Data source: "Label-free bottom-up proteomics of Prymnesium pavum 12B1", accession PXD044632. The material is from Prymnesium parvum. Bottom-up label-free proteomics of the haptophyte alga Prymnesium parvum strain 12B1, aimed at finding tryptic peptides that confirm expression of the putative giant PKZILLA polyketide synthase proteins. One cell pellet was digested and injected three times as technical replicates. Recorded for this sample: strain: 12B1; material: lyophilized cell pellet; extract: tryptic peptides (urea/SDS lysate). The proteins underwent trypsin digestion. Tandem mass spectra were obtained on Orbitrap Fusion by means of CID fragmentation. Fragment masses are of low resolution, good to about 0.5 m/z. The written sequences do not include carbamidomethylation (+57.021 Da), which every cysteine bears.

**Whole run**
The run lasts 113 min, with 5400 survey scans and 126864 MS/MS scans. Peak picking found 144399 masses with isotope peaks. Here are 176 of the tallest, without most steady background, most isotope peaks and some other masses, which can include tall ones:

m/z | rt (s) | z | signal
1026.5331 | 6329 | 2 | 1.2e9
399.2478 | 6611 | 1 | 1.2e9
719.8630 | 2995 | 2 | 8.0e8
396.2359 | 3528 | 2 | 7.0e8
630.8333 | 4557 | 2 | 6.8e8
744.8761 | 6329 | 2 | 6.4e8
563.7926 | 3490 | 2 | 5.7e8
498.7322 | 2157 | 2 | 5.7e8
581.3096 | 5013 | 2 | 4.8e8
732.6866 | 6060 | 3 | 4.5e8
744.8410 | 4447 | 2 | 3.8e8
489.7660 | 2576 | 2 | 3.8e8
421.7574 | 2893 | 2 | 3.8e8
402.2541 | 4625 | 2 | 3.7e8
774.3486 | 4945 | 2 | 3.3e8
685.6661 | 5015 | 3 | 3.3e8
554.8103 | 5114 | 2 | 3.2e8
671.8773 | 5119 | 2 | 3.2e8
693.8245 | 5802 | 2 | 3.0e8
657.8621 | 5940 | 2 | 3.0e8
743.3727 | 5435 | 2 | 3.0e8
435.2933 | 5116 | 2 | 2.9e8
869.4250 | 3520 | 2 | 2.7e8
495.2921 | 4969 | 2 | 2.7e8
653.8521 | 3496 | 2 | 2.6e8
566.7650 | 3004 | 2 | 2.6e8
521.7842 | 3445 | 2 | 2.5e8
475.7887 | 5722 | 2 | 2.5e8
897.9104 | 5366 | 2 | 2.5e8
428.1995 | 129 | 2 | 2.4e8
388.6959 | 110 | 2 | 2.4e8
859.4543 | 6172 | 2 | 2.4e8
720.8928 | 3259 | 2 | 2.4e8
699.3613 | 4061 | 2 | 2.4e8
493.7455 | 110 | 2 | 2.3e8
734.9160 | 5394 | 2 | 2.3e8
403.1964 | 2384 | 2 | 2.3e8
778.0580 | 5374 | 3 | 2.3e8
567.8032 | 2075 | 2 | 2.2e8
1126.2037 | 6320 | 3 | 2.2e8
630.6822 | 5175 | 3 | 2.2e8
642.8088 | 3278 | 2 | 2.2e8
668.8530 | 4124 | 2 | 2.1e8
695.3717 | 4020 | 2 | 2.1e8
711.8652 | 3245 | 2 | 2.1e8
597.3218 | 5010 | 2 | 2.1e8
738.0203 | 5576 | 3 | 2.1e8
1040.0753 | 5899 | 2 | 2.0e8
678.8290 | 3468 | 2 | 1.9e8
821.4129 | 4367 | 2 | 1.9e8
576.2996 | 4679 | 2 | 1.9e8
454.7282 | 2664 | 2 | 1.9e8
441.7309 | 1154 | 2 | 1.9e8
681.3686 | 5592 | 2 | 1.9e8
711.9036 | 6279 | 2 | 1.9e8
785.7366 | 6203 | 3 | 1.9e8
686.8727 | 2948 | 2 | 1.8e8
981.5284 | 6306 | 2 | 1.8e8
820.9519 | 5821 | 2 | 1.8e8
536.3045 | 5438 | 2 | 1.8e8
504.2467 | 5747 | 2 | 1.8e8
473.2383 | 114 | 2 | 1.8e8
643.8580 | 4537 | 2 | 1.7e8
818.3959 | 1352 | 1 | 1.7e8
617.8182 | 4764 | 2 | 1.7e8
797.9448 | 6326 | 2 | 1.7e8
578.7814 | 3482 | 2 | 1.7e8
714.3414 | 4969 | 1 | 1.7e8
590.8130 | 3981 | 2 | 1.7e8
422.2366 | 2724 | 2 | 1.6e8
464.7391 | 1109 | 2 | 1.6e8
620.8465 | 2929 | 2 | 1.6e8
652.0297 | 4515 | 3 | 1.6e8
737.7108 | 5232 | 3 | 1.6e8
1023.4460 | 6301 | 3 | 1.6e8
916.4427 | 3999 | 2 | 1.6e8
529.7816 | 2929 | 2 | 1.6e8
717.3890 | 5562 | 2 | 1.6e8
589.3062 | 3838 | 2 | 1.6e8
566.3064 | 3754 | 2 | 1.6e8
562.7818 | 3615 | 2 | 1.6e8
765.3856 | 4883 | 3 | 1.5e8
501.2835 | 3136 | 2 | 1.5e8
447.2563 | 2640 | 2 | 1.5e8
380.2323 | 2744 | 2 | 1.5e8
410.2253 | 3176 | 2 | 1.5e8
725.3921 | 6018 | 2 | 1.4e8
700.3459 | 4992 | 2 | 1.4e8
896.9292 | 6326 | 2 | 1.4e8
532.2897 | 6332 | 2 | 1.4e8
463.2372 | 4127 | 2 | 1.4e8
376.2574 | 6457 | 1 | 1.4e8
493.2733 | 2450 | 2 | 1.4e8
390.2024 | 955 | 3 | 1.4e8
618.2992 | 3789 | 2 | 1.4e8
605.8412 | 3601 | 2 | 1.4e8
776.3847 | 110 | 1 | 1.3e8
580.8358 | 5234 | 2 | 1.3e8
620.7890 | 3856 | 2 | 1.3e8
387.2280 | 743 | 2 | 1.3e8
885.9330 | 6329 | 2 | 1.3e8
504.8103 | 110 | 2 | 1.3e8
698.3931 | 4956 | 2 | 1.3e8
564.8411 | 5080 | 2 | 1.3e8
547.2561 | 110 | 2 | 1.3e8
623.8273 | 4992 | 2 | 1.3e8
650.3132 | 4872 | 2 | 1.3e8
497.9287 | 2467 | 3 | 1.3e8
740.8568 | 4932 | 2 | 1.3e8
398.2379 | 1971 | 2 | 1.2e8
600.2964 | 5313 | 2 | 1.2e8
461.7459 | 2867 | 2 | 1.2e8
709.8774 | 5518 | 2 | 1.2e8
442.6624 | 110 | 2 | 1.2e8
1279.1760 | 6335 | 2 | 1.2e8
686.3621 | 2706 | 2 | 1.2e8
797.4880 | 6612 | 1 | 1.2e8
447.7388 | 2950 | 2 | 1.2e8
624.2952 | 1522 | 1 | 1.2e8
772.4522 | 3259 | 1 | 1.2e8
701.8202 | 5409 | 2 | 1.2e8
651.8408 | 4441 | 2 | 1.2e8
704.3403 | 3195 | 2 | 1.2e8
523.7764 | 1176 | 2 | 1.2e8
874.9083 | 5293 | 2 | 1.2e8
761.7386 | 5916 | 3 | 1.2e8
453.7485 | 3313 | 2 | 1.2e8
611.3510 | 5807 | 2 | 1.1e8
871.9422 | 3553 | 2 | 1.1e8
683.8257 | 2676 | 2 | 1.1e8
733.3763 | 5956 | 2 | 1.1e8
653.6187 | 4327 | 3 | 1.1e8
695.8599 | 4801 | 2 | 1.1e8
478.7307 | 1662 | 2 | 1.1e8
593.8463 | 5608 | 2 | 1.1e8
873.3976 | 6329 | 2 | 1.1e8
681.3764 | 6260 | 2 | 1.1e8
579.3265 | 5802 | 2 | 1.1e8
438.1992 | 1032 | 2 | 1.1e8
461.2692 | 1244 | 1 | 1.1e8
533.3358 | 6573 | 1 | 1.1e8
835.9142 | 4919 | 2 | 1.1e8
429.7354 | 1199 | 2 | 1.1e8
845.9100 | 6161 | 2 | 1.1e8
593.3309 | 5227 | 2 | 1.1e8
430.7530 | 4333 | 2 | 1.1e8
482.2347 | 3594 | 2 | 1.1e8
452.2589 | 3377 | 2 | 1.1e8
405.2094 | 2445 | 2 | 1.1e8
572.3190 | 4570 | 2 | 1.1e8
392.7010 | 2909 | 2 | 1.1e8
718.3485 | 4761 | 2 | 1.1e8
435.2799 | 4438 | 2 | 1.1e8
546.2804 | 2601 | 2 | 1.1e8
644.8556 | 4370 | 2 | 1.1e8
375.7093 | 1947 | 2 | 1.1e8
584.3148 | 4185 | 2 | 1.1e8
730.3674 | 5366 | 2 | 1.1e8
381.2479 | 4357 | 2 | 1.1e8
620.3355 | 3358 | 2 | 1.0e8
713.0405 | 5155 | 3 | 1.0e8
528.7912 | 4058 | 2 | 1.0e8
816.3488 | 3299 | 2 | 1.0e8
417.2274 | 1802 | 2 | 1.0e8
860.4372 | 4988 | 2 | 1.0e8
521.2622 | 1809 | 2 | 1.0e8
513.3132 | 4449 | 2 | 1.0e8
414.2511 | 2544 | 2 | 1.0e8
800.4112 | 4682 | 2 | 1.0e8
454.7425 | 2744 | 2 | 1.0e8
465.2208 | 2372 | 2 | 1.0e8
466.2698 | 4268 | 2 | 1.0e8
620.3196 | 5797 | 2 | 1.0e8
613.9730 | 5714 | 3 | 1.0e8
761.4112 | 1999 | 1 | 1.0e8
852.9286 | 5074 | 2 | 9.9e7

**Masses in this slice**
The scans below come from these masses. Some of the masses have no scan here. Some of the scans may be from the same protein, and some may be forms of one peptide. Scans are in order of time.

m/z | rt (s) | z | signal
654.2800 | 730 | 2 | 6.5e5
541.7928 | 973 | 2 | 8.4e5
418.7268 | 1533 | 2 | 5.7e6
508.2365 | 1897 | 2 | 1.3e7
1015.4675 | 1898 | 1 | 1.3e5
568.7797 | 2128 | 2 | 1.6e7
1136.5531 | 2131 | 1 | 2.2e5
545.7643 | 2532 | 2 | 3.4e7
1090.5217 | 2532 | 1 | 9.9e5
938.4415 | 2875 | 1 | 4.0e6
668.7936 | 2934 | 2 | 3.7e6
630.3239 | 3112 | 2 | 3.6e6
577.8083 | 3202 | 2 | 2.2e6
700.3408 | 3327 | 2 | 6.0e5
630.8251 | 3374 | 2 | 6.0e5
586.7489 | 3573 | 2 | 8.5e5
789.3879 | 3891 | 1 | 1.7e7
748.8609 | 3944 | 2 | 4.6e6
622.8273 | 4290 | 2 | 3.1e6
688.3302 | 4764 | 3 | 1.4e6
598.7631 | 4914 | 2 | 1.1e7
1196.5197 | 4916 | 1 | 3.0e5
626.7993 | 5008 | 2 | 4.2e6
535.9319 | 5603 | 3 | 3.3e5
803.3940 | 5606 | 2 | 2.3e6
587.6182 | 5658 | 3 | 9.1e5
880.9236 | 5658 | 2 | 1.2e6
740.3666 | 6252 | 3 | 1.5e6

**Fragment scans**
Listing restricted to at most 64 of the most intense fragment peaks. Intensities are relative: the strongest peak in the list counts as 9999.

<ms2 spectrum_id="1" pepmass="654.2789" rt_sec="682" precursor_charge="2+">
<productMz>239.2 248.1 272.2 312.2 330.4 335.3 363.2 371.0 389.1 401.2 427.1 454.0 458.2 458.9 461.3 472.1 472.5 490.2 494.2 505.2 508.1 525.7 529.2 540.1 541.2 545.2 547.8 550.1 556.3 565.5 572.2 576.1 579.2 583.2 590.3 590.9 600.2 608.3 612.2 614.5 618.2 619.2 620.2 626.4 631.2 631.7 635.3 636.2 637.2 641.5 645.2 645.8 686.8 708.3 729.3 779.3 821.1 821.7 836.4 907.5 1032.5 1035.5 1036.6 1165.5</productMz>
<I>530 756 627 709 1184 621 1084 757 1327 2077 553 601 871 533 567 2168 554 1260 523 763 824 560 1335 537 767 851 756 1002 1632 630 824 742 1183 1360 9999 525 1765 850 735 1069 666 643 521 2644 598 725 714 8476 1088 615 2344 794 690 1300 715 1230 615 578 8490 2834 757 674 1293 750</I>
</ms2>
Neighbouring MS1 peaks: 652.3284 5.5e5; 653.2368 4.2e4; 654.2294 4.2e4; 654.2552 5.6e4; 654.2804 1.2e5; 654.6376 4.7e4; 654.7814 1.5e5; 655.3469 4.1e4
Fragment annotation: [(363.2, "y3 +SEK"), (579.2, "y5 +DT"), (708.3, "y6 +E"), (779.3, "y7 +A"), (836.4, "y8 +G"), (907.5, "y9 +A"), (1036.6, "y10 +E"), (1165.5, "y11 +E"), (272.2, "b3 +AAE"), (401.2, "b4 +E"), (472.1, "b5 +A"), (529.2, "b6 +G"), (600.2, "b7 +A"), (729.3, "b8 +E"), (1032.5, "b11 +DTS"), (583.2, "y11++ or b7-NH3"), (645.2, "prec-H2O++")]
ID: AAEEAGAEDTSEK, very strong, 99%

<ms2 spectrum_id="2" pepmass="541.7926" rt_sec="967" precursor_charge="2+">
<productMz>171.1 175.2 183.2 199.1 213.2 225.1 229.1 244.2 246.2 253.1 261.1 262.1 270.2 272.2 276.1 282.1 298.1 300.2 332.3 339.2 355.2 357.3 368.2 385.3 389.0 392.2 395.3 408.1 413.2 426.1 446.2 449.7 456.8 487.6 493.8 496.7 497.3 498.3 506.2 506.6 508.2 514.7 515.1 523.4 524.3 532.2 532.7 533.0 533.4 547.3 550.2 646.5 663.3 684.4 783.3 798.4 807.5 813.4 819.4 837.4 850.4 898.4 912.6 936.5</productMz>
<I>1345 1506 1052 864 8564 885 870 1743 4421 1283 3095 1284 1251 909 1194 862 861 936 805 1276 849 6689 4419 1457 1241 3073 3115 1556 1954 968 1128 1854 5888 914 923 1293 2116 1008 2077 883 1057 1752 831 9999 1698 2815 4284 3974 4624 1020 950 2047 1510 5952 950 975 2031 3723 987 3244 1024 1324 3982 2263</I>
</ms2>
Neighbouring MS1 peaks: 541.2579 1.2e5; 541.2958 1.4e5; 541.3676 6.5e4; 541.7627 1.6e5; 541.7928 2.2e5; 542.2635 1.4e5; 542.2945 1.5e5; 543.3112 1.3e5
Fragment annotation: [(276.1, "y2 +EK"), (547.3, "y5 +SAI"), (684.4, "y6 +H"), (813.4, "y7 +E"), (912.6, "y8 +V"), (456.8, "y8++"), (171.1, "b2 +AV"), (270.2, "b3 +V"), (807.5, "b8"), (936.5, "b9 +E"), (532.7, "prec-H2O++")]
ID: AVVEHSAIEK, very strong, 99%

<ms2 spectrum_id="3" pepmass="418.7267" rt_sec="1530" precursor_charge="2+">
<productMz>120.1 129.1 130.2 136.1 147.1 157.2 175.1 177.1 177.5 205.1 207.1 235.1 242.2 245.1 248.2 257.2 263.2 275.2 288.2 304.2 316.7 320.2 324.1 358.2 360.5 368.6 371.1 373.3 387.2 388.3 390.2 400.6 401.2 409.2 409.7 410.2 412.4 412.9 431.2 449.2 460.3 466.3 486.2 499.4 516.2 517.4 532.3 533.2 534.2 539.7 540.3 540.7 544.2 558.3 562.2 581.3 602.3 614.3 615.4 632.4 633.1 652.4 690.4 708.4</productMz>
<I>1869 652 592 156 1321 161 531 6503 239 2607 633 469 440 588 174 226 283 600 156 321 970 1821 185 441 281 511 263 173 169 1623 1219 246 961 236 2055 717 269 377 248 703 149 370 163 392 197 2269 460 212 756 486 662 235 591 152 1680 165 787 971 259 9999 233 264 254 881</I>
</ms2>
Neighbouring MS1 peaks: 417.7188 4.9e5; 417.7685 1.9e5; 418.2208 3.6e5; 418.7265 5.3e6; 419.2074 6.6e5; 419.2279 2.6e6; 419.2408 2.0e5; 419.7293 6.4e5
Fragment annotation: [(147.1, "y1 +K"), (275.2, "y2 +K"), (388.3, "y3 +L"), (517.4, "y4 +E"), (632.4, "y5 +D"), (316.7, "y5++"), (390.2, "y6++ +F"), (205.1, "b2 +GF"), (320.2, "b3 +D"), (449.2, "b4 +E"), (562.2, "b5 +L"), (690.4, "b6 +K"), (129.1, "y1-H2O"), (257.2, "y2-H2O"), (499.4, "y4-H2O"), (614.3, "y5-H2O"), (431.2, "b4-H2O"), (544.2, "b5-H2O"), (177.1, "a2"), (534.2, "a5"), (409.7, "prec-H2O++"), (120.1, "Imm-F")]
ID: GFDELKK, very strong, 99%

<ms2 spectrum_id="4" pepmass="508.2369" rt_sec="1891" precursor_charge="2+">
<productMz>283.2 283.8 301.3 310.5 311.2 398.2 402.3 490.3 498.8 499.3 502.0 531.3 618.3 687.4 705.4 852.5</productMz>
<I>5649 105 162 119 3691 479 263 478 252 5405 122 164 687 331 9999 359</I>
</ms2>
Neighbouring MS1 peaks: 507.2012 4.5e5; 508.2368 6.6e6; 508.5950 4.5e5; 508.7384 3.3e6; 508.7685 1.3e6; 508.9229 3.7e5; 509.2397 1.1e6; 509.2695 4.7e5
Fragment annotation: [(301.3, "y3 +GPK"), (402.3, "y4 +T"), (531.3, "y5 +E"), (618.3, "y6 +S"), (705.4, "y7 +S"), (852.5, "y8 +F"), (311.2, "b2 +YF"), (398.2, "b3 +S"), (283.2, "a2"), (499.3, "prec-H2O++")]
ID: YFSSETGPK, very strong, 99%

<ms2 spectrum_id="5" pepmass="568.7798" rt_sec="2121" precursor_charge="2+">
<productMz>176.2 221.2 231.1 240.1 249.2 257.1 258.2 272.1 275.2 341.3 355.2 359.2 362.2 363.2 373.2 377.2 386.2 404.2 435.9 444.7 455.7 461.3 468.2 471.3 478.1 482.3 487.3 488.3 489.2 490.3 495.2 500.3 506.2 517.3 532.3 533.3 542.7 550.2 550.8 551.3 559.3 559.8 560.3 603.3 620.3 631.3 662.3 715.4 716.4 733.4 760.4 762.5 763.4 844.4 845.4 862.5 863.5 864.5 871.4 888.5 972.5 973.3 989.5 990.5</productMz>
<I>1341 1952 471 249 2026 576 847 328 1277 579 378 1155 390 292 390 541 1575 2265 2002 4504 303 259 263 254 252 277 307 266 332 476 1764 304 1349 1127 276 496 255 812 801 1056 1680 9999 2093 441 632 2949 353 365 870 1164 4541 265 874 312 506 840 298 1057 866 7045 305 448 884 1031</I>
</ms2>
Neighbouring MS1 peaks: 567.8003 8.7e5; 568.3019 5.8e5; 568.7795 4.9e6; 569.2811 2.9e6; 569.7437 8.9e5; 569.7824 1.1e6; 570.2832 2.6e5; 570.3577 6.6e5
Fragment annotation: [(275.2, "y2 +QK"), (404.2, "y3 +E"), (517.3, "y4 +L"), (631.3, "y5 +N"), (760.4, "y6 +E"), (888.5, "y7 +Q"), (444.7, "y7++"), (989.5, "y8 +T"), (495.2, "y8++"), (249.2, "b2 +FT"), (377.2, "b3 +Q"), (506.2, "b4 +E"), (620.3, "b5 +N"), (733.4, "b6 +L"), (862.5, "b7 +E"), (990.5, "b8 +Q"), (257.1, "y2-H2O"), (258.2, "y2-NH3"), (386.2, "y3-H2O"), (500.3, "y4-NH3"), (871.4, "y7-NH3"), (435.9, "y7-H2O++"), (231.1, "b2-H2O"), (359.2, "b3-H2O"), (489.2, "b4-NH3"), (603.3, "b5-NH3"), (715.4, "b6-H2O"), (716.4, "b6-NH3"), (844.4, "b7-H2O"), (845.4, "b7-NH3"), (221.2, "a2"), (559.8, "prec-H2O++"), (863.5, "b7 M+1")]
ID: FTQENLEQK, very strong, 99%

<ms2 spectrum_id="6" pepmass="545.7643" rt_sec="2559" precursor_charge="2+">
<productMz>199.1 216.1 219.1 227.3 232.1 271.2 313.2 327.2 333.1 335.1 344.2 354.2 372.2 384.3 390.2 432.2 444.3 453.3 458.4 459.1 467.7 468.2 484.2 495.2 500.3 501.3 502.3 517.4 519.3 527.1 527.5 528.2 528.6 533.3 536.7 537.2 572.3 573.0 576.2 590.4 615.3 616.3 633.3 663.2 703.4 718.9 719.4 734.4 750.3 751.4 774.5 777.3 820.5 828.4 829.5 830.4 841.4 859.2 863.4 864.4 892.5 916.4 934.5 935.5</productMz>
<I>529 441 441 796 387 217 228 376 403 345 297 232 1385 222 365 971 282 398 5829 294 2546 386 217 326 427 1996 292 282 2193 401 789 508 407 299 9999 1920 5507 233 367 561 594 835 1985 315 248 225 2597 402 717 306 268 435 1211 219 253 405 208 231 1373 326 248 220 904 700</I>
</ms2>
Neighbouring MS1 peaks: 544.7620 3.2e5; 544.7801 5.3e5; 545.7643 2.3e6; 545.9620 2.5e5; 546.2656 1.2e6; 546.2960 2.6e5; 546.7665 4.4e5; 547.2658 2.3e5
Fragment annotation: [(232.1, "y2 +GR"), (458.4, "y4 +PE"), (572.3, "y5 +N"), (719.4, "y6 +F"), (820.5, "y7 +T"), (934.5, "y8 +N"), (467.7, "y8++"), (271.2, "b3 +GVN"), (372.2, "b4 +T"), (519.3, "b5 +F"), (633.3, "b6 +N"), (354.2, "b4-H2O"), (501.3, "b5-H2O"), (615.3, "b6-H2O"), (616.3, "b6-NH3"), (841.4, "b8-H2O"), (536.7, "prec-H2O++")]
ID: GVNTFNPEGR, very strong, 99%

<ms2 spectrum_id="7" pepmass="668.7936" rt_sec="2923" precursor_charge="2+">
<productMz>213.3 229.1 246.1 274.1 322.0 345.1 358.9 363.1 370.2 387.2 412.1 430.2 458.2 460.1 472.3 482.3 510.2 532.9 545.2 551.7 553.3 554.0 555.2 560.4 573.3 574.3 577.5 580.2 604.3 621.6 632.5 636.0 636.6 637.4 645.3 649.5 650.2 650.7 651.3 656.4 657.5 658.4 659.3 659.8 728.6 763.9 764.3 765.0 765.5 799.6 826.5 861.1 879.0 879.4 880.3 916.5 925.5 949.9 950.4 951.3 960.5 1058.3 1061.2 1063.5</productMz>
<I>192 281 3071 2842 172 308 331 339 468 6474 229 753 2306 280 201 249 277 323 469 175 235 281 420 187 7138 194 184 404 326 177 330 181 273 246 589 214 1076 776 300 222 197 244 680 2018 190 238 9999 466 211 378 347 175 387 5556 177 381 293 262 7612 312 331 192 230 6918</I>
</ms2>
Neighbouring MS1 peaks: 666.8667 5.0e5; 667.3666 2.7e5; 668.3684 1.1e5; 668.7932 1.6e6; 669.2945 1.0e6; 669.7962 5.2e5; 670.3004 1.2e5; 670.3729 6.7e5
Fragment annotation: [(363.1, "y3 +SEK"), (580.2, "y5 +GC"), (764.3, "y7 +PS"), (879.4, "y8 +D"), (950.4, "y9 +A"), (1063.5, "y10 +L"), (274.1, "b2 +CL"), (387.2, "b3 +L"), (458.2, "b4 +A"), (573.3, "b5 +D"), (345.1, "y3-H2O"), (650.2, "y6-NH3"), (555.2, "b5-H2O"), (246.1, "a2"), (430.2, "a4"), (545.2, "a5"), (659.8, "prec-H2O++"), (574.3, "b5 M+1"), (880.3, "y8 M+1"), (951.3, "y9 M+1")]
ID: CLLADPSGCSEK, very strong, 99%

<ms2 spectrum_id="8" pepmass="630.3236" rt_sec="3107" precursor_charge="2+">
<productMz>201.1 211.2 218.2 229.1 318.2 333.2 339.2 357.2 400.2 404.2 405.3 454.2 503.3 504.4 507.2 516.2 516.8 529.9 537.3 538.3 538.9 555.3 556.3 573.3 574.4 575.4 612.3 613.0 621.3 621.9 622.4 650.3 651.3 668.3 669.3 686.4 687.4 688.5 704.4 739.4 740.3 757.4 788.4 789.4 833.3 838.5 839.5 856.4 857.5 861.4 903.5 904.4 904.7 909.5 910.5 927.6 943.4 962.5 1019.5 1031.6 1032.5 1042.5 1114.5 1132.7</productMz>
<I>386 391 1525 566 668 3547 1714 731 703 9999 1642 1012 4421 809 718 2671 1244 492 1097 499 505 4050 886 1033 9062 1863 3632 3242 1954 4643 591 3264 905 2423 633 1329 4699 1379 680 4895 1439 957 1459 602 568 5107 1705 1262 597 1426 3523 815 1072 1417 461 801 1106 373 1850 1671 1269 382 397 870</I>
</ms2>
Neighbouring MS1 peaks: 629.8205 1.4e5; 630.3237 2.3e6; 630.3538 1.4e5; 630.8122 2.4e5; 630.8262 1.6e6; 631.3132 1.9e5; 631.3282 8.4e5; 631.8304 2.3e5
Fragment annotation: [(218.2, "y2 +AK"), (333.2, "y3 +D"), (404.2, "y4 +A"), (503.3, "y5 +V"), (574.4, "y6 +A"), (687.4, "y7 +L"), (788.4, "y8 +T"), (903.5, "y9 +D"), (1031.6, "y10 +Q"), (516.2, "y10++"), (229.1, "b2 +EV"), (357.2, "b3 +Q"), (573.3, "b5 +DT"), (686.4, "b6 +L"), (757.4, "b7 +A"), (856.4, "b8 +V"), (927.6, "b9 +A"), (1042.5, "b10 +D"), (211.2, "b2-H2O"), (339.2, "b3-H2O"), (454.2, "b4-H2O"), (555.3, "b5-H2O"), (668.3, "b6-H2O"), (739.4, "b7-H2O"), (838.5, "b8-H2O"), (909.5, "b9-H2O"), (621.3, "prec-H2O++"), (405.3, "y4 M+1"), (504.4, "y5 M+1"), (575.4, "y6 M+1"), (688.5, "y7 M+1"), (740.3, "b7-H2O M+1"), (789.4, "y8 M+1"), (857.5, "b8 M+1"), (904.4, "y9 M+1"), (1032.5, "y10 M+1")]
ID: EVQDTLAVADAK, very strong, 99%

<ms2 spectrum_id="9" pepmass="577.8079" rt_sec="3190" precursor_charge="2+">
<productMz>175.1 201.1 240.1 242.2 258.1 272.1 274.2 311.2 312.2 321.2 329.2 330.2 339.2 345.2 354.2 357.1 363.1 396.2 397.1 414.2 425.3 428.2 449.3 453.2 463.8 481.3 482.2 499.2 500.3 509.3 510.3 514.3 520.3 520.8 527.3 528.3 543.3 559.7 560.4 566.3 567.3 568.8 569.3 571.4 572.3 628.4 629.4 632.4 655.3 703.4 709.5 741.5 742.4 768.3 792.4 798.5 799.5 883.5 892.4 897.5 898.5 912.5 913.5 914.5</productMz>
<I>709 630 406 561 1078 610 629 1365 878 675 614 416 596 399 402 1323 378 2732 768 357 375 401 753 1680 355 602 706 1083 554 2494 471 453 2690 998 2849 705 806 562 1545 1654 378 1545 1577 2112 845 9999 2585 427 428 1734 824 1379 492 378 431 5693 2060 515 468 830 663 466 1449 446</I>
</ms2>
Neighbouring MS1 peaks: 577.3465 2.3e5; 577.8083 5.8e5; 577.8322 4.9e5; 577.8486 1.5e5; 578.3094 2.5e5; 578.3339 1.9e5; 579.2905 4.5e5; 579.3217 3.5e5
Fragment annotation: [(175.1, "y1 +R"), (274.2, "y2 +V"), (345.2, "y3 +A"), (571.4, "y5 +PE"), (628.4, "y6 +G"), (741.5, "y7 +L"), (798.5, "y8 +G"), (897.5, "y9 +V"), (449.3, "y9++"), (258.1, "b3 +EGA"), (357.1, "b4 +V"), (414.2, "b5 +G"), (527.3, "b6 +L"), (240.1, "b3-H2O"), (339.2, "b4-H2O"), (396.2, "b5-H2O"), (509.3, "b6-H2O"), (566.3, "b7-H2O"), (792.4, "b9-H2O"), (329.2, "a4"), (568.8, "prec-H2O++"), (397.1, "b5-H2O M+1"), (510.3, "b6-H2O M+1"), (528.3, "b6 M+1"), (567.3, "b7-H2O M+1"), (572.3, "y5 M+1"), (629.4, "y6 M+1"), (742.4, "y7 M+1"), (799.5, "y8 M+1")]
ID: EGAVGLGPEAVR, very strong, 99%

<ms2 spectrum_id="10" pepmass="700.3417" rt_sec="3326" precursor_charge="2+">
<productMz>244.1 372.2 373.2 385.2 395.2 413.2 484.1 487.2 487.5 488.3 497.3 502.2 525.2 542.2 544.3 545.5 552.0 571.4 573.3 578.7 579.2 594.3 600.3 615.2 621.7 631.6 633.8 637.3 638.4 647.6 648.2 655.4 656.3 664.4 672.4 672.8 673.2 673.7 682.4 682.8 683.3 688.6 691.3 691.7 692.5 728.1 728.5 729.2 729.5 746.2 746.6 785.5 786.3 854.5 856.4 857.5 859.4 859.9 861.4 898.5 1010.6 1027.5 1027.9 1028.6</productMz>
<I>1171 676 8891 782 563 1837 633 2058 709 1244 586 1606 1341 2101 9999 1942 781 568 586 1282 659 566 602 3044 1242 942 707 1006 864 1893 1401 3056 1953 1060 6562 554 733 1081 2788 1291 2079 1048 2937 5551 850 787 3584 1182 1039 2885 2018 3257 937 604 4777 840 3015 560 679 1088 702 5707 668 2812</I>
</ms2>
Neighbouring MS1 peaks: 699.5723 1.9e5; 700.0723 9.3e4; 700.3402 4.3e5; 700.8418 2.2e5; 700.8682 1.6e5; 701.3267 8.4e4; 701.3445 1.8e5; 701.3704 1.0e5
Fragment annotation: [(373.2, "y3 +PTR"), (487.2, "y4 +N"), (544.3, "y5 +G"), (672.4, "y6 +Q"), (785.5, "y7 +L"), (898.5, "y8 +L"), (578.7, "y10++ +EE"), (244.1, "b2 +DQ"), (502.2, "b4 +EE"), (615.2, "b5 +L"), (728.5, "b6 +L"), (856.4, "b7 +Q"), (633.8, "y11-H2O++"), (484.1, "b4-H2O"), (1027.5, "b9 or y9"), (691.7, "prec-H2O++"), (545.5, "y5 M+1"), (786.3, "y7 M+1"), (857.5, "b7 M+1")]
ID: DQEELLQGNPTR, very strong, 99%

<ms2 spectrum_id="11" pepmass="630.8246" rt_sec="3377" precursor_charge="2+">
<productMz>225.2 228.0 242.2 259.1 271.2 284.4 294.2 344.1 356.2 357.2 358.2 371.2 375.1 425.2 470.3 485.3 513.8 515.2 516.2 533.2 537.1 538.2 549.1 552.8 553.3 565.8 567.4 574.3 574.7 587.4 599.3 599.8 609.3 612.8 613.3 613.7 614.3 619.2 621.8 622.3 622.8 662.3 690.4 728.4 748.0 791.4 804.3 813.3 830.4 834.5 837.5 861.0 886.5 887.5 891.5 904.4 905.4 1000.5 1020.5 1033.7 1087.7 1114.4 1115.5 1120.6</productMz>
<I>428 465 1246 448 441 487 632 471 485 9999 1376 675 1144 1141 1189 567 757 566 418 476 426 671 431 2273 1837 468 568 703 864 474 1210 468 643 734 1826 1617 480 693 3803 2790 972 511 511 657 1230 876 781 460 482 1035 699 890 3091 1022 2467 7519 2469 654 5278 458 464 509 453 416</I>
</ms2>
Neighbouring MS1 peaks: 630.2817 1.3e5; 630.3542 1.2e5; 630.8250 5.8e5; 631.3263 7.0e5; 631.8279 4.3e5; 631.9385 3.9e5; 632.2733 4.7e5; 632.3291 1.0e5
Fragment annotation: [(357.2, "y3 +PIK"), (470.3, "y4 +I"), (599.3, "y5 +E"), (728.4, "y6 +E"), (886.5, "y8 +GT"), (552.8, "y10++ +AM[Oxidation]"), (228.0, "b3 +GVA"), (375.1, "b4 +M[Oxidation]"), (533.2, "b6 +GT"), (662.3, "b7 +E"), (791.4, "b8 +E"), (904.4, "b9 +I"), (1114.4, "b11 +PI"), (242.2, "y2-H2O"), (515.2, "b6-H2O"), (621.8, "prec-H2O++"), (358.2, "y3 M+1"), (887.5, "y8 M+1"), (905.4, "b9 M+1"), (1115.5, "b11 M+1")]
ID: GVAM[Oxidation]GTEEIPIK, very strong, 99%

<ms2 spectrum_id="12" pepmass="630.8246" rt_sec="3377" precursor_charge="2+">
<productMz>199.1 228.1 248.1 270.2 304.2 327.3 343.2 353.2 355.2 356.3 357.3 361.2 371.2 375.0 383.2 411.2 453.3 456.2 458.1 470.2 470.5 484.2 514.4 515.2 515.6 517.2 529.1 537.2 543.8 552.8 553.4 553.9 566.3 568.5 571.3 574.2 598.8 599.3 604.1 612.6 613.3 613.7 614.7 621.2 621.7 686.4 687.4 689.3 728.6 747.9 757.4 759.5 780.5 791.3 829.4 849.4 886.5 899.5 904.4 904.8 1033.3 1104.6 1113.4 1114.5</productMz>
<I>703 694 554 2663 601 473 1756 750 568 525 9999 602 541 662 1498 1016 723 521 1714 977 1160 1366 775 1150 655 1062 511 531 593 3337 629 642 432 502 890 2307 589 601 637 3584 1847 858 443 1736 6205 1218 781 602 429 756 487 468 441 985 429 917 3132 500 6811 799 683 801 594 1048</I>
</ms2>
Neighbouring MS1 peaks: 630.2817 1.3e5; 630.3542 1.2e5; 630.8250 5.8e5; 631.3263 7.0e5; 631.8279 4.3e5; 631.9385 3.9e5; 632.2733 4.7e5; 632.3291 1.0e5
Same precursor as scan 11 and at about the same time. The peaks in common include that scan's b8, b9, b11, y3, y4, y5, y8 and y10++.
Fragment annotation: [(357.3, "y3 +PIK"), (470.2, "y4 +I"), (599.3, "y5 +E"), (829.4, "y7 +TE"), (886.5, "y8 +G"), (517.2, "y9++ +M[Oxidation]"), (1104.6, "y10 +A"), (552.8, "y10++"), (228.1, "b3 +GVA"), (375.0, "b4 +M[Oxidation]"), (791.3, "b8"), (904.4, "b9 +I"), (1114.5, "b11 +PI"), (453.3, "y4-NH3"), (515.2, "b6-H2O"), (621.7, "prec-H2O++")]
ID: GVAM[Oxidation]GTEEIPIK, very strong, 99%

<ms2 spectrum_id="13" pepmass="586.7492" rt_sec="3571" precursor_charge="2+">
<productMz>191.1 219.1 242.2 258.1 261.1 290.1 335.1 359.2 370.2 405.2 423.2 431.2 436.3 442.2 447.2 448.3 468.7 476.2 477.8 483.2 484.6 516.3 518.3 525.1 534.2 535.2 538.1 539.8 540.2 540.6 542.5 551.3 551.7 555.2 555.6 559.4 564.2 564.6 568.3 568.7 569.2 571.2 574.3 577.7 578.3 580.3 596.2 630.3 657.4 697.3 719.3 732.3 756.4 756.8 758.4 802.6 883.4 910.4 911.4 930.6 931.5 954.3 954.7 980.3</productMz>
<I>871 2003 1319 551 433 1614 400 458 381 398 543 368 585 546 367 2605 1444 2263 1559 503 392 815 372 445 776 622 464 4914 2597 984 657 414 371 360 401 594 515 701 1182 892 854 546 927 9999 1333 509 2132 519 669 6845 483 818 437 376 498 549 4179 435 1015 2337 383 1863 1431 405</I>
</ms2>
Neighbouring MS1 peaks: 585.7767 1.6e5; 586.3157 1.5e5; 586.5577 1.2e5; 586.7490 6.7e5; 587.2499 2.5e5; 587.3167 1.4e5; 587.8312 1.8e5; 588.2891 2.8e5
Fragment annotation: [(335.1, "y2 +CR"), (436.3, "y3 +T"), (596.2, "y4 +C"), (697.3, "y5 +T"), (883.4, "y6 +W"), (442.2, "y6++"), (954.3, "y7 +A"), (477.8, "y7++"), (219.1, "b2 +FA"), (290.1, "b3 +A"), (476.2, "b4 +W"), (468.7, "y7-H2O++"), (559.4, "b5-H2O"), (719.3, "b6-H2O"), (980.3, "b8-H2O"), (191.1, "a2"), (448.3, "a4"), (577.7, "prec-H2O++")]
ID: FAAWTCTCR, very strong, 99%

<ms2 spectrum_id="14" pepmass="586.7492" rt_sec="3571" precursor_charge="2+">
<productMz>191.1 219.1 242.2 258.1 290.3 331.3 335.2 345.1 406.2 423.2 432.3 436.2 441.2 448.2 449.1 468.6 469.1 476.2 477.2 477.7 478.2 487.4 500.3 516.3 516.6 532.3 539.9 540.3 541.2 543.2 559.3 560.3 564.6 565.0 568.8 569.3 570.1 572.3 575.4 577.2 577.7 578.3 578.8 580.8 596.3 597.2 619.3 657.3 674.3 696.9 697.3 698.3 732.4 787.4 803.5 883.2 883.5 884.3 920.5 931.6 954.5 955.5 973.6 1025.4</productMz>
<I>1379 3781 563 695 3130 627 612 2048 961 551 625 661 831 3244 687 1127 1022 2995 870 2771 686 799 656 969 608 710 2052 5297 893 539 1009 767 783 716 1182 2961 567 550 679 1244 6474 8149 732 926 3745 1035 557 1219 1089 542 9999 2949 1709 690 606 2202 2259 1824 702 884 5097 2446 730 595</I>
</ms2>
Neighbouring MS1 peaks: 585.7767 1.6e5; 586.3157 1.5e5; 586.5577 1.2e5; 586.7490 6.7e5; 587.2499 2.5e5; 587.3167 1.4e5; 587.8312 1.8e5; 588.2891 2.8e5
Same precursor as scan 13 and at about the same time. The peaks in common include that scan's b4, y2, y3, y4, y5, y6, y7 and y7++.
Fragment annotation: [(335.2, "y2 +CR"), (436.2, "y3 +T"), (596.3, "y4 +C"), (697.3, "y5 +T"), (883.5, "y6 +W"), (954.5, "y7 +A"), (477.7, "y7++"), (1025.4, "y8 +A"), (219.1, "b2 +FA"), (290.3, "b3 +A"), (476.2, "b4 +W"), (577.2, "b5 +T"), (559.3, "b5-H2O"), (191.1, "a2"), (577.7, "prec-H2O++"), (477.2, "b4 M+1"), (597.2, "y4 M+1"), (698.3, "y5 M+1"), (955.5, "y7 M+1")]
ID: FAAWTCTCR, very strong, 99%

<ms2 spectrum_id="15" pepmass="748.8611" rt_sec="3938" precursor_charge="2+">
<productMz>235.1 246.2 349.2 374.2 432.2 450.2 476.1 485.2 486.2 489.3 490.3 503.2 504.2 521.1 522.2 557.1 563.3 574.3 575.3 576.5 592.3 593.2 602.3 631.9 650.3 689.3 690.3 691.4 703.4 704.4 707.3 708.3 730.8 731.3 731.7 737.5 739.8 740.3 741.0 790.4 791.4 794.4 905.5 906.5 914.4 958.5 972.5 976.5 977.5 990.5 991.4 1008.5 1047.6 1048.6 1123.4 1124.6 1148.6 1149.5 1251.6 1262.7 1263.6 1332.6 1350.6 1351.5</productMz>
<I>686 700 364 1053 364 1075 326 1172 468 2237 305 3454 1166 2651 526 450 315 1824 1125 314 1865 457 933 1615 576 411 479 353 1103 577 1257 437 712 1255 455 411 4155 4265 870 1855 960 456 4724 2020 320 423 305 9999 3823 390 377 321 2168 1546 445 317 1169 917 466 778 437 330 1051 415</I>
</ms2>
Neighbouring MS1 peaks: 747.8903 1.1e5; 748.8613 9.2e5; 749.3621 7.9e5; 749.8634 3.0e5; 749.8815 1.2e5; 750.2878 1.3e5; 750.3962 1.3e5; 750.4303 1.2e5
Fragment annotation: [(246.2, "y2 +VK"), (374.2, "y4 +GA"), (489.3, "y5 +D"), (602.3, "y6 +I"), (703.4, "y7 +T"), (790.4, "y8 +S"), (905.5, "y9 +D"), (976.5, "y10 +A"), (1047.6, "y11 +A"), (1148.6, "y12 +T"), (1262.7, "y13 +N"), (631.9, "y13++"), (235.1, "b2 +SF"), (349.2, "b3 +N"), (450.2, "b4 +T"), (521.1, "b5 +A"), (592.3, "b6 +A"), (707.3, "b7 +D"), (794.4, "b8 +S"), (1008.5, "b10 +TI"), (1123.4, "b11 +D"), (1251.6, "b13 +GA"), (1350.6, "b14 +V"), (958.5, "y10-H2O"), (432.2, "b4-H2O"), (503.2, "b5-H2O"), (574.3, "b6-H2O"), (689.3, "b7-H2O"), (690.3, "b7-NH3"), (990.5, "b10-H2O"), (1332.6, "b14-H2O"), (740.3, "prec-H2O++"), (490.3, "y5 M+1"), (522.2, "b5 M+1"), (593.2, "b6 M+1"), (704.4, "y7 M+1"), (708.3, "b7 M+1"), (791.4, "y8 M+1"), (906.5, "y9 M+1"), (977.5, "y10 M+1"), (1048.6, "y11 M+1"), (1124.6, "b11 M+1"), (1149.5, "y12 M+1"), (1263.6, "y13 M+1"), (1351.5, "b14 M+1")]
ID: SFNTAADSTIDGAVK, very strong, 99%

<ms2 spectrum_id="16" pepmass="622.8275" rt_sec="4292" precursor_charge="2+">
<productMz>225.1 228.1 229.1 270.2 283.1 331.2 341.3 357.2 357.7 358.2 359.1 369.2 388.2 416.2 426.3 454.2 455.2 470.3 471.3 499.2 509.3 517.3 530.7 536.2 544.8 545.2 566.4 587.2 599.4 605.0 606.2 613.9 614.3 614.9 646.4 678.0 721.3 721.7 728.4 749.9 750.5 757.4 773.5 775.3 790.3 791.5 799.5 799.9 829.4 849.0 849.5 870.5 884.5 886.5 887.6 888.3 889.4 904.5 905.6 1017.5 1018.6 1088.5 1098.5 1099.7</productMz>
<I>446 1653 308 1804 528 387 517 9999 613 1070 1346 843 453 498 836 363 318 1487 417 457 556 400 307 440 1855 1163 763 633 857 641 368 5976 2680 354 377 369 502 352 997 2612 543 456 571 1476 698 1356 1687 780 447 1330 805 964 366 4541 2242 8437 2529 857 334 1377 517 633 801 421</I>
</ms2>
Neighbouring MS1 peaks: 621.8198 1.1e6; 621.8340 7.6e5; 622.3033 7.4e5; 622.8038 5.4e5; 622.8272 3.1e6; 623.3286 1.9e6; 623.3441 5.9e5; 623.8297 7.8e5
Compared with scan 11, the neutral mass is about 15.99 Da lighter. The peaks in common include scan 11's b3, y3, y4, y5, y6 and y8. Moved by the same mass: that scan's b4 to 359.1, b6 to 517.3, b7 to 646.4, b8 to 775.3, b9 to 888.3.
Fragment annotation: [(357.2, "y3 +PIK"), (470.3, "y4 +I"), (599.4, "y5 +E"), (728.4, "y6 +E"), (886.5, "y8 +GT"), (1017.5, "y9 +M"), (509.3, "y9++"), (1088.5, "y10 +A"), (544.8, "y10++"), (228.1, "b3 +GVA"), (359.1, "b4 +M"), (416.2, "b5 +G"), (517.3, "b6 +T"), (646.4, "b7 +E"), (775.3, "b8 +E"), (888.3, "b9 +I"), (1098.5, "b11 +PI"), (341.3, "b4-H2O"), (499.2, "b6-H2O"), (757.4, "b8-H2O"), (870.5, "b9-H2O"), (331.2, "a4"), (388.2, "a5"), (613.9, "prec-H2O++"), (471.3, "y4 M+1"), (887.6, "y8 M+1"), (889.4, "b9 M+1"), (1018.6, "y9 M+1"), (1099.7, "b11 M+1")]
ID: GVAMGTEEIPIK, very strong, 99%

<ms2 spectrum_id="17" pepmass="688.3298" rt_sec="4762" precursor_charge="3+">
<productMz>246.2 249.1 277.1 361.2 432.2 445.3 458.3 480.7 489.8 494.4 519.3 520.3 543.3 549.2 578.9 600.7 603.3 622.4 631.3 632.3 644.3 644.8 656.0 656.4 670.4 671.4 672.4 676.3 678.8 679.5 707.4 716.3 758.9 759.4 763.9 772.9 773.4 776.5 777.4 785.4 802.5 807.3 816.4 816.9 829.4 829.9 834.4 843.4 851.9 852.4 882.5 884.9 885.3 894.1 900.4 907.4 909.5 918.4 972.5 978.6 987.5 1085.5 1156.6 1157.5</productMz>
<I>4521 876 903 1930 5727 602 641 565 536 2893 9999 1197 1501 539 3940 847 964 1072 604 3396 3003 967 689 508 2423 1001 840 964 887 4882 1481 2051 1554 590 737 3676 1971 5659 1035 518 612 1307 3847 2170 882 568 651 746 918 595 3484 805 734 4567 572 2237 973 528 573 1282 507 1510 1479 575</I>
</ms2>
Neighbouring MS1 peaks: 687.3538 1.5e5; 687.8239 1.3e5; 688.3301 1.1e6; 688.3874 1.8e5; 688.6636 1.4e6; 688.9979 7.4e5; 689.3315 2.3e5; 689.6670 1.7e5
Fragment annotation: [(246.2, "y2 +AR"), (361.2, "y3 +D"), (432.2, "y4 +A"), (519.3, "y5 +S"), (632.3, "y6 +L"), (776.5, "y8 +SG"), (907.4, "y9 +M"), (978.6, "y10 +A"), (489.8, "y10++"), (829.4, "y17++"), (894.1, "y18++ +E"), (277.1, "b2 +IY"), (458.3, "b8++"), (972.5, "b9 +G"), (1085.5, "b10 +I"), (543.3, "b10++"), (1156.6, "b11 +A"), (578.9, "b11++"), (644.3, "b12++ +M"), (716.3, "b14++ +SG"), (772.9, "b15++ +L"), (851.9, "b17++ +SA"), (909.5, "b18++ +D"), (759.4, "y8-NH3"), (678.8, "b13-H2O++"), (707.4, "b14-H2O++"), (763.9, "b15-H2O++"), (900.4, "b18-H2O++"), (249.1, "a2"), (816.4, "b7 or b16++"), (520.3, "y5 M+1"), (777.4, "y8 M+1"), (1157.5, "b11 M+1")]
ID: IYEADSHVGIAMSGLSADAR, very strong, 99%

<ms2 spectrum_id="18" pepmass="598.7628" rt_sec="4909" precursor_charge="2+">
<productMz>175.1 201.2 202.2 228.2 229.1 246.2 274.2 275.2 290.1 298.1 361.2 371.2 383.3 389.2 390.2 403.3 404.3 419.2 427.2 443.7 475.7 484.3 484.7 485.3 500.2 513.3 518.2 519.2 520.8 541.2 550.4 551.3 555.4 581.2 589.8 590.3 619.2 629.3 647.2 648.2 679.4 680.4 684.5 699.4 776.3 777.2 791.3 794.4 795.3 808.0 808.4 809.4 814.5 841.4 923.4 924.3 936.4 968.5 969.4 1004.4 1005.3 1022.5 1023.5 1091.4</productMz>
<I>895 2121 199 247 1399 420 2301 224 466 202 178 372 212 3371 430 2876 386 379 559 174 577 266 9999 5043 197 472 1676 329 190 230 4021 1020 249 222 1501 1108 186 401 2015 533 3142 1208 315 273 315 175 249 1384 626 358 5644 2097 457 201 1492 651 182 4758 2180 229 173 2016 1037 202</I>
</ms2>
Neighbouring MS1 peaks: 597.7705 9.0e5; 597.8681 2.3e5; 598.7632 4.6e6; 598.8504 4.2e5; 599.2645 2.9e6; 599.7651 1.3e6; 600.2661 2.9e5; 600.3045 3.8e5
Fragment annotation: [(175.1, "y1 +R"), (274.2, "y2 +V"), (403.3, "y3 +E"), (550.4, "y4 +F"), (679.4, "y5 +E"), (808.4, "y6 +E"), (968.5, "y7 +C"), (484.7, "y7++"), (229.1, "b2 +DL"), (389.2, "b3 +C"), (518.2, "b4 +E"), (647.2, "b5 +E"), (794.4, "b6 +F"), (923.4, "b7 +E"), (1022.5, "b8 +V"), (791.3, "y6-NH3"), (371.2, "b3-H2O"), (500.2, "b4-H2O"), (629.3, "b5-H2O"), (776.3, "b6-H2O"), (1004.4, "b8-H2O"), (201.2, "a2"), (361.2, "a3"), (589.8, "prec-H2O++"), (390.2, "b3 M+1"), (404.3, "y3 M+1"), (519.2, "b4 M+1"), (551.3, "y4 M+1"), (648.2, "b5 M+1"), (680.4, "y5 M+1"), (777.2, "b6-H2O M+1"), (795.3, "b6 M+1"), (809.4, "y6 M+1"), (924.3, "b7 M+1"), (969.4, "y7 M+1"), (1005.3, "b8-H2O M+1"), (1023.5, "b8 M+1")]
ID: DLCEEFEVR, very strong, 99%

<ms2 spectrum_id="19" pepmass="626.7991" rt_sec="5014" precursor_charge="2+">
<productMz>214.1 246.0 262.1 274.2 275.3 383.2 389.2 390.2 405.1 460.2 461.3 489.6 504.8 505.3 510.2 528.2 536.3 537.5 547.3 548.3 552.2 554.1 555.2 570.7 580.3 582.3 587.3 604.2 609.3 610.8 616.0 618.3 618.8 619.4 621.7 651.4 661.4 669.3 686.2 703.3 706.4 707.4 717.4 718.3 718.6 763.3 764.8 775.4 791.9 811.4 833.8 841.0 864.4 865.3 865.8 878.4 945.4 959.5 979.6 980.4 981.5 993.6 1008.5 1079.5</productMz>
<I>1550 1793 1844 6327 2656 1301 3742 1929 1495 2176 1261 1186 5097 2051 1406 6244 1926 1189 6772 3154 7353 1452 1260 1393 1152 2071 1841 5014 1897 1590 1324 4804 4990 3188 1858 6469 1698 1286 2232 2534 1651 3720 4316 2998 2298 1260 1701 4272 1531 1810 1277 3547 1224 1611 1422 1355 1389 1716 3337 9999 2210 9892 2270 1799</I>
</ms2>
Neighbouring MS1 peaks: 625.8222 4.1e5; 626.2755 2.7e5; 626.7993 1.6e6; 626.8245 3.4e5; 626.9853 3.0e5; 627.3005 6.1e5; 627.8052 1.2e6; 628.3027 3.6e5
Fragment annotation: [(460.2, "y4"), (547.3, "y5 +S"), (717.4, "y7 +GL"), (979.6, "y9 +DF"), (536.3, "b4"), (706.4, "b6 +GL"), (775.4, "b7-H2O"), (274.2, "y2 or b2"), (389.2, "y3 or b3"), (864.4, "b8 or y8"), (548.3, "y5 M+1")]
ID: LCDFGLSADVR, very strong, 99%

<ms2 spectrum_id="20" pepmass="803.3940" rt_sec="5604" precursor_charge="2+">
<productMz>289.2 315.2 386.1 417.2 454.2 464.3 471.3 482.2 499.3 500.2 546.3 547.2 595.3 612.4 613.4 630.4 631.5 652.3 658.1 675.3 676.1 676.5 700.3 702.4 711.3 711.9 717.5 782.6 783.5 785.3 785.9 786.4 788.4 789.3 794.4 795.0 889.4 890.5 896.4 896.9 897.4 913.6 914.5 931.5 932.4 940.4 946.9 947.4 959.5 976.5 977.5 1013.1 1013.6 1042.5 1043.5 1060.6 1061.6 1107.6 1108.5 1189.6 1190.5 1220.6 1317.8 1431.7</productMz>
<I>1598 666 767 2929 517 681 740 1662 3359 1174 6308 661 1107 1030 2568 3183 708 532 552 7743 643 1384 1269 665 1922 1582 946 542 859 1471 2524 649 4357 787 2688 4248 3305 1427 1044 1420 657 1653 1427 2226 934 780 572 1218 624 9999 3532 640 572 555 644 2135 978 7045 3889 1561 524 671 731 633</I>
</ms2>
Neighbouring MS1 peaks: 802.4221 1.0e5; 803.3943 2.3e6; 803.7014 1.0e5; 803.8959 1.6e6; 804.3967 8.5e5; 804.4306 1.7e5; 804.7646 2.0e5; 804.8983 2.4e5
Fragment annotation: [(289.2, "y2 +NR"), (417.2, "y3 +Q"), (546.3, "y4 +E"), (675.3, "y5 +E"), (788.4, "y6 +L"), (889.4, "y7 +T"), (976.5, "y8 +S"), (1107.6, "y9 +M"), (1220.6, "y10 +L"), (711.3, "y12++ +SN"), (386.1, "b4"), (499.3, "b5 +L"), (630.4, "b6 +M"), (717.5, "b7 +S"), (931.5, "b9 +TL"), (1060.6, "b10 +E"), (1189.6, "b11 +E"), (1317.8, "b12 +Q"), (1431.7, "b13 +N"), (959.5, "y8-NH3"), (702.4, "y12-H2O++"), (482.2, "b5-NH3"), (612.4, "b6-H2O"), (613.4, "b6-NH3"), (700.3, "b7-NH3"), (913.6, "b9-H2O"), (1042.5, "b10-H2O"), (1043.5, "b10-NH3"), (471.3, "a5"), (794.4, "prec-H2O++"), (500.2, "b5 M+1"), (547.2, "y4 M+1"), (631.5, "b6 M+1"), (789.3, "y6 M+1"), (890.5, "y7 M+1"), (932.4, "b9 M+1"), (977.5, "y8 M+1"), (1061.6, "b10 M+1"), (1108.5, "y9 M+1"), (1190.5, "b11 M+1")]
ID: ALSNLMSTLEEQNR, very strong, 99%

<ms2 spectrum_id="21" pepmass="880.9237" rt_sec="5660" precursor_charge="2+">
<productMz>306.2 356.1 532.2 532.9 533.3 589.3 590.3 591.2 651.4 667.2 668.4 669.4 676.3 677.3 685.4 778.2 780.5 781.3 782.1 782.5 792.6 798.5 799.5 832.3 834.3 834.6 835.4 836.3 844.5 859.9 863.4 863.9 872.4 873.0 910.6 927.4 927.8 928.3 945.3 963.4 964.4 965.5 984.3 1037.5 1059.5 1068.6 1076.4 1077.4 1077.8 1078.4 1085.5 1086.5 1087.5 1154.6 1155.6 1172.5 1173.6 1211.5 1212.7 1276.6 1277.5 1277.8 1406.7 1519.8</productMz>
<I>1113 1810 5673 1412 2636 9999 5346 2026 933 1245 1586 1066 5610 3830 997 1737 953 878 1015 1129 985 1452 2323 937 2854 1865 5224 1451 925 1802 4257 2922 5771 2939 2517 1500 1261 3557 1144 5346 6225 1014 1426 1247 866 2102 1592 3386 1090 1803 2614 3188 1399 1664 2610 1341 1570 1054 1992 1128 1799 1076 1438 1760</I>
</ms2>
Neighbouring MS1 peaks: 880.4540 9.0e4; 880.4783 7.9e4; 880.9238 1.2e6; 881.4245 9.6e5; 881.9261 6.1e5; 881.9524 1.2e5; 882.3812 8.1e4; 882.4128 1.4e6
Fragment annotation: [(306.2, "y2 +MR"), (532.2, "y4 +PE"), (589.3, "y5 +G"), (676.3, "y6 +S"), (834.3, "y8 +GT"), (963.4, "y9 +E"), (1076.4, "y10 +I"), (1276.6, "y12 +SL"), (356.1, "b3 +NQI"), (685.4, "b6 +ESL"), (798.5, "b7 +I"), (927.4, "b8 +E"), (1085.5, "b10 +GT"), (1172.5, "b11 +S"), (1059.5, "y10-NH3"), (780.5, "b7-H2O"), (1154.6, "b11-H2O"), (1155.6, "b11-NH3"), (1211.5, "b12-H2O"), (1212.7, "b12-NH3")]
ID: NQIESLIEGTSGPEMR, very strong, 99%

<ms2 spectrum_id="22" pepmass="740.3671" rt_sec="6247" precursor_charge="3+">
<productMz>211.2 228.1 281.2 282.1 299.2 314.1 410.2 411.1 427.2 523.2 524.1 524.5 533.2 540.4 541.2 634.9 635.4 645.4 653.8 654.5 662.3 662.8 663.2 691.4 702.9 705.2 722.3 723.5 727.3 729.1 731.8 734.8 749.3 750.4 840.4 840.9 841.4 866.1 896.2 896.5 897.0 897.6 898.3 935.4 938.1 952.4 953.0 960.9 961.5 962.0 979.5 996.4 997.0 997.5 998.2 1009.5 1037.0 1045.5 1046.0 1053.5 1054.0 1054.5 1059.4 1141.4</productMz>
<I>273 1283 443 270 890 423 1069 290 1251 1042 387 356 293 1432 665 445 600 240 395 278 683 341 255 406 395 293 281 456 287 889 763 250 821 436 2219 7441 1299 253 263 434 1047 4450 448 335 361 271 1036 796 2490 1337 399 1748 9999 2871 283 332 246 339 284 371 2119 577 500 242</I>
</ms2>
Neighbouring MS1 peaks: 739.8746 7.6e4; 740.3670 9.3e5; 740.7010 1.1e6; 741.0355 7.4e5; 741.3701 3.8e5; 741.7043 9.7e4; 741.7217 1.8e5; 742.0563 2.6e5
Fragment annotation: [(533.2, "y4"), (749.3, "y6 +SE"), (896.5, "y7 +F"), (634.9, "y10++ +KDE"), (691.4, "y11++ +L"), (840.4, "y14++ +PNS"), (897.0, "y15++ +L"), (960.9, "y16++ +Q"), (997.0, "y17++ +A"), (1054.0, "y18++ +N"), (228.1, "b2 +IN"), (299.2, "b3 +A"), (427.2, "b4 +Q"), (1037.0, "b18++"), (211.2, "b2-NH3"), (281.2, "b3-H2O"), (410.2, "b4-NH3"), (523.2, "b5-NH3"), (540.4, "b5 or b10++"), (411.1, "b4-NH3 M+1"), (524.1, "b5-NH3 M+1"), (750.4, "y6 M+1")]
ID: INAQLPNSLKDEFSEWAEK, very strong, 99%

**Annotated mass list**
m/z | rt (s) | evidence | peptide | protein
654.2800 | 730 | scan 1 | AAEEAGAEDTSEK | Nop domain-containing protein (A0AB34IZR4)
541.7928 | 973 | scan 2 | AVVEHSAIEK | Protein kinase domain-containing protein (A0AB34JY93)
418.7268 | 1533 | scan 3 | GFDELKK | Thioredoxin domain-containing protein (A0AB34IC41)
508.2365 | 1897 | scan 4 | YFSSETGPK | Thioredoxin domain-containing protein (A0AB34IC41)
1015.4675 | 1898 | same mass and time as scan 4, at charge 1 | YFSSETGPK | Thioredoxin domain-containing protein (A0AB34IC41)
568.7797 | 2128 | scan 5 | FTQENLEQK | Thioredoxin domain-containing protein (A0AB34IC41)
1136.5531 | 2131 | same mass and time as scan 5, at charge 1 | FTQENLEQK | Thioredoxin domain-containing protein (A0AB34IC41)
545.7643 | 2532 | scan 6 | GVNTFNPEGR | Proteasome alpha-type subunits domain-containing protein (A0AB34JFF4)
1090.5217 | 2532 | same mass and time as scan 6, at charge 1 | GVNTFNPEGR | Proteasome alpha-type subunits domain-containing protein (A0AB34JFF4)
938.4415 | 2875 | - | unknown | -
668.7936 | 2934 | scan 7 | CLLADPSGCSEK | Thioredoxin domain-containing protein (A0AB34IC41)
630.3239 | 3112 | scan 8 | EVQDTLAVADAK | Nop domain-containing protein (A0AB34IZR4)
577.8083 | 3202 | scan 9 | EGAVGLGPEAVR | Protein kinase domain-containing protein (A0AB34JY93)
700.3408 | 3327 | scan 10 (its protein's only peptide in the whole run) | DQEELLQGNPTR | PH domain-containing protein (A0AB34J552) (rests on one peptide)
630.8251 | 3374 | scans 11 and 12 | GVAM[Oxidation]GTEEIPIK | S1 motif domain-containing protein (A0AB34KBN9)
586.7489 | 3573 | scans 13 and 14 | FAAWTCTCR | Protein kinase domain-containing protein (A0AB34JY93)
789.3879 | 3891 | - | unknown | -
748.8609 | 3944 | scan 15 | SFNTAADSTIDGAVK | Nop domain-containing protein (A0AB34IZR4)
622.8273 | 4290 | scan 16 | GVAMGTEEIPIK | S1 motif domain-containing protein (A0AB34KBN9)
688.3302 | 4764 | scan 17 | IYEADSHVGIAMSGLSADAR | Proteasome alpha-type subunits domain-containing protein (A0AB34JFF4)
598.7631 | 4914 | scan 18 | DLCEEFEVR | Thioredoxin domain-containing protein (A0AB34IC41)
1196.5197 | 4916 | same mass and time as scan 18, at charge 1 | DLCEEFEVR | Thioredoxin domain-containing protein (A0AB34IC41)
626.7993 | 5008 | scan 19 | LCDFGLSADVR | Protein kinase domain-containing protein (A0AB34JY93)
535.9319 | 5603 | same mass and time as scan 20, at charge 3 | ALSNLMSTLEEQNR | S1 motif domain-containing protein (A0AB34KBN9)
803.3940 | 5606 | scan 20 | ALSNLMSTLEEQNR | S1 motif domain-containing protein (A0AB34KBN9)
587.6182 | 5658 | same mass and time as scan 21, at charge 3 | NQIESLIEGTSGPEMR | Nop domain-containing protein (A0AB34IZR4)
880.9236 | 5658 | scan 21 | NQIESLIEGTSGPEMR | Nop domain-containing protein (A0AB34IZR4)
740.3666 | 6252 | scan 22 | INAQLPNSLKDEFSEWAEK | Protein kinase domain-containing protein (A0AB34JY93)

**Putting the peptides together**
- Scans 1, 8, 15 and 21: 4 peptides of Nop domain-containing protein (AB1Y20_007732, A0AB34IZR4). These scans cover residues 84-95, 123-138, 431-445 and 508-520 of its 529 residues.
- Scans 2, 9, 13, 14, 19 and 22: 5 peptides of Protein kinase domain-containing protein (AB1Y20_020725, A0AB34JY93). These scans cover residues 293-304, 342-352, 486-504 and 514-532 of its 591 residues.
- Scans 3, 4, 5, 7 and 18: 5 peptides of Thioredoxin domain-containing protein (AB1Y20_016992, A0AB34IC41). These scans cover residues 31-39, 46-54 and 63-90 of its 139 residues.
- Scans 6 and 17: 2 peptides of Proteasome alpha-type subunits domain-containing protein (AB1Y20_022179, A0AB34JFF4). These scans cover residues 11-20 and 67-86 of its 205 residues.
- Scans 11, 12, 16 and 20: 2 peptides of S1 motif domain-containing protein (AB1Y20_001434, A0AB34KBN9). These scans cover residues 237-248 and 307-320 of its 340 residues.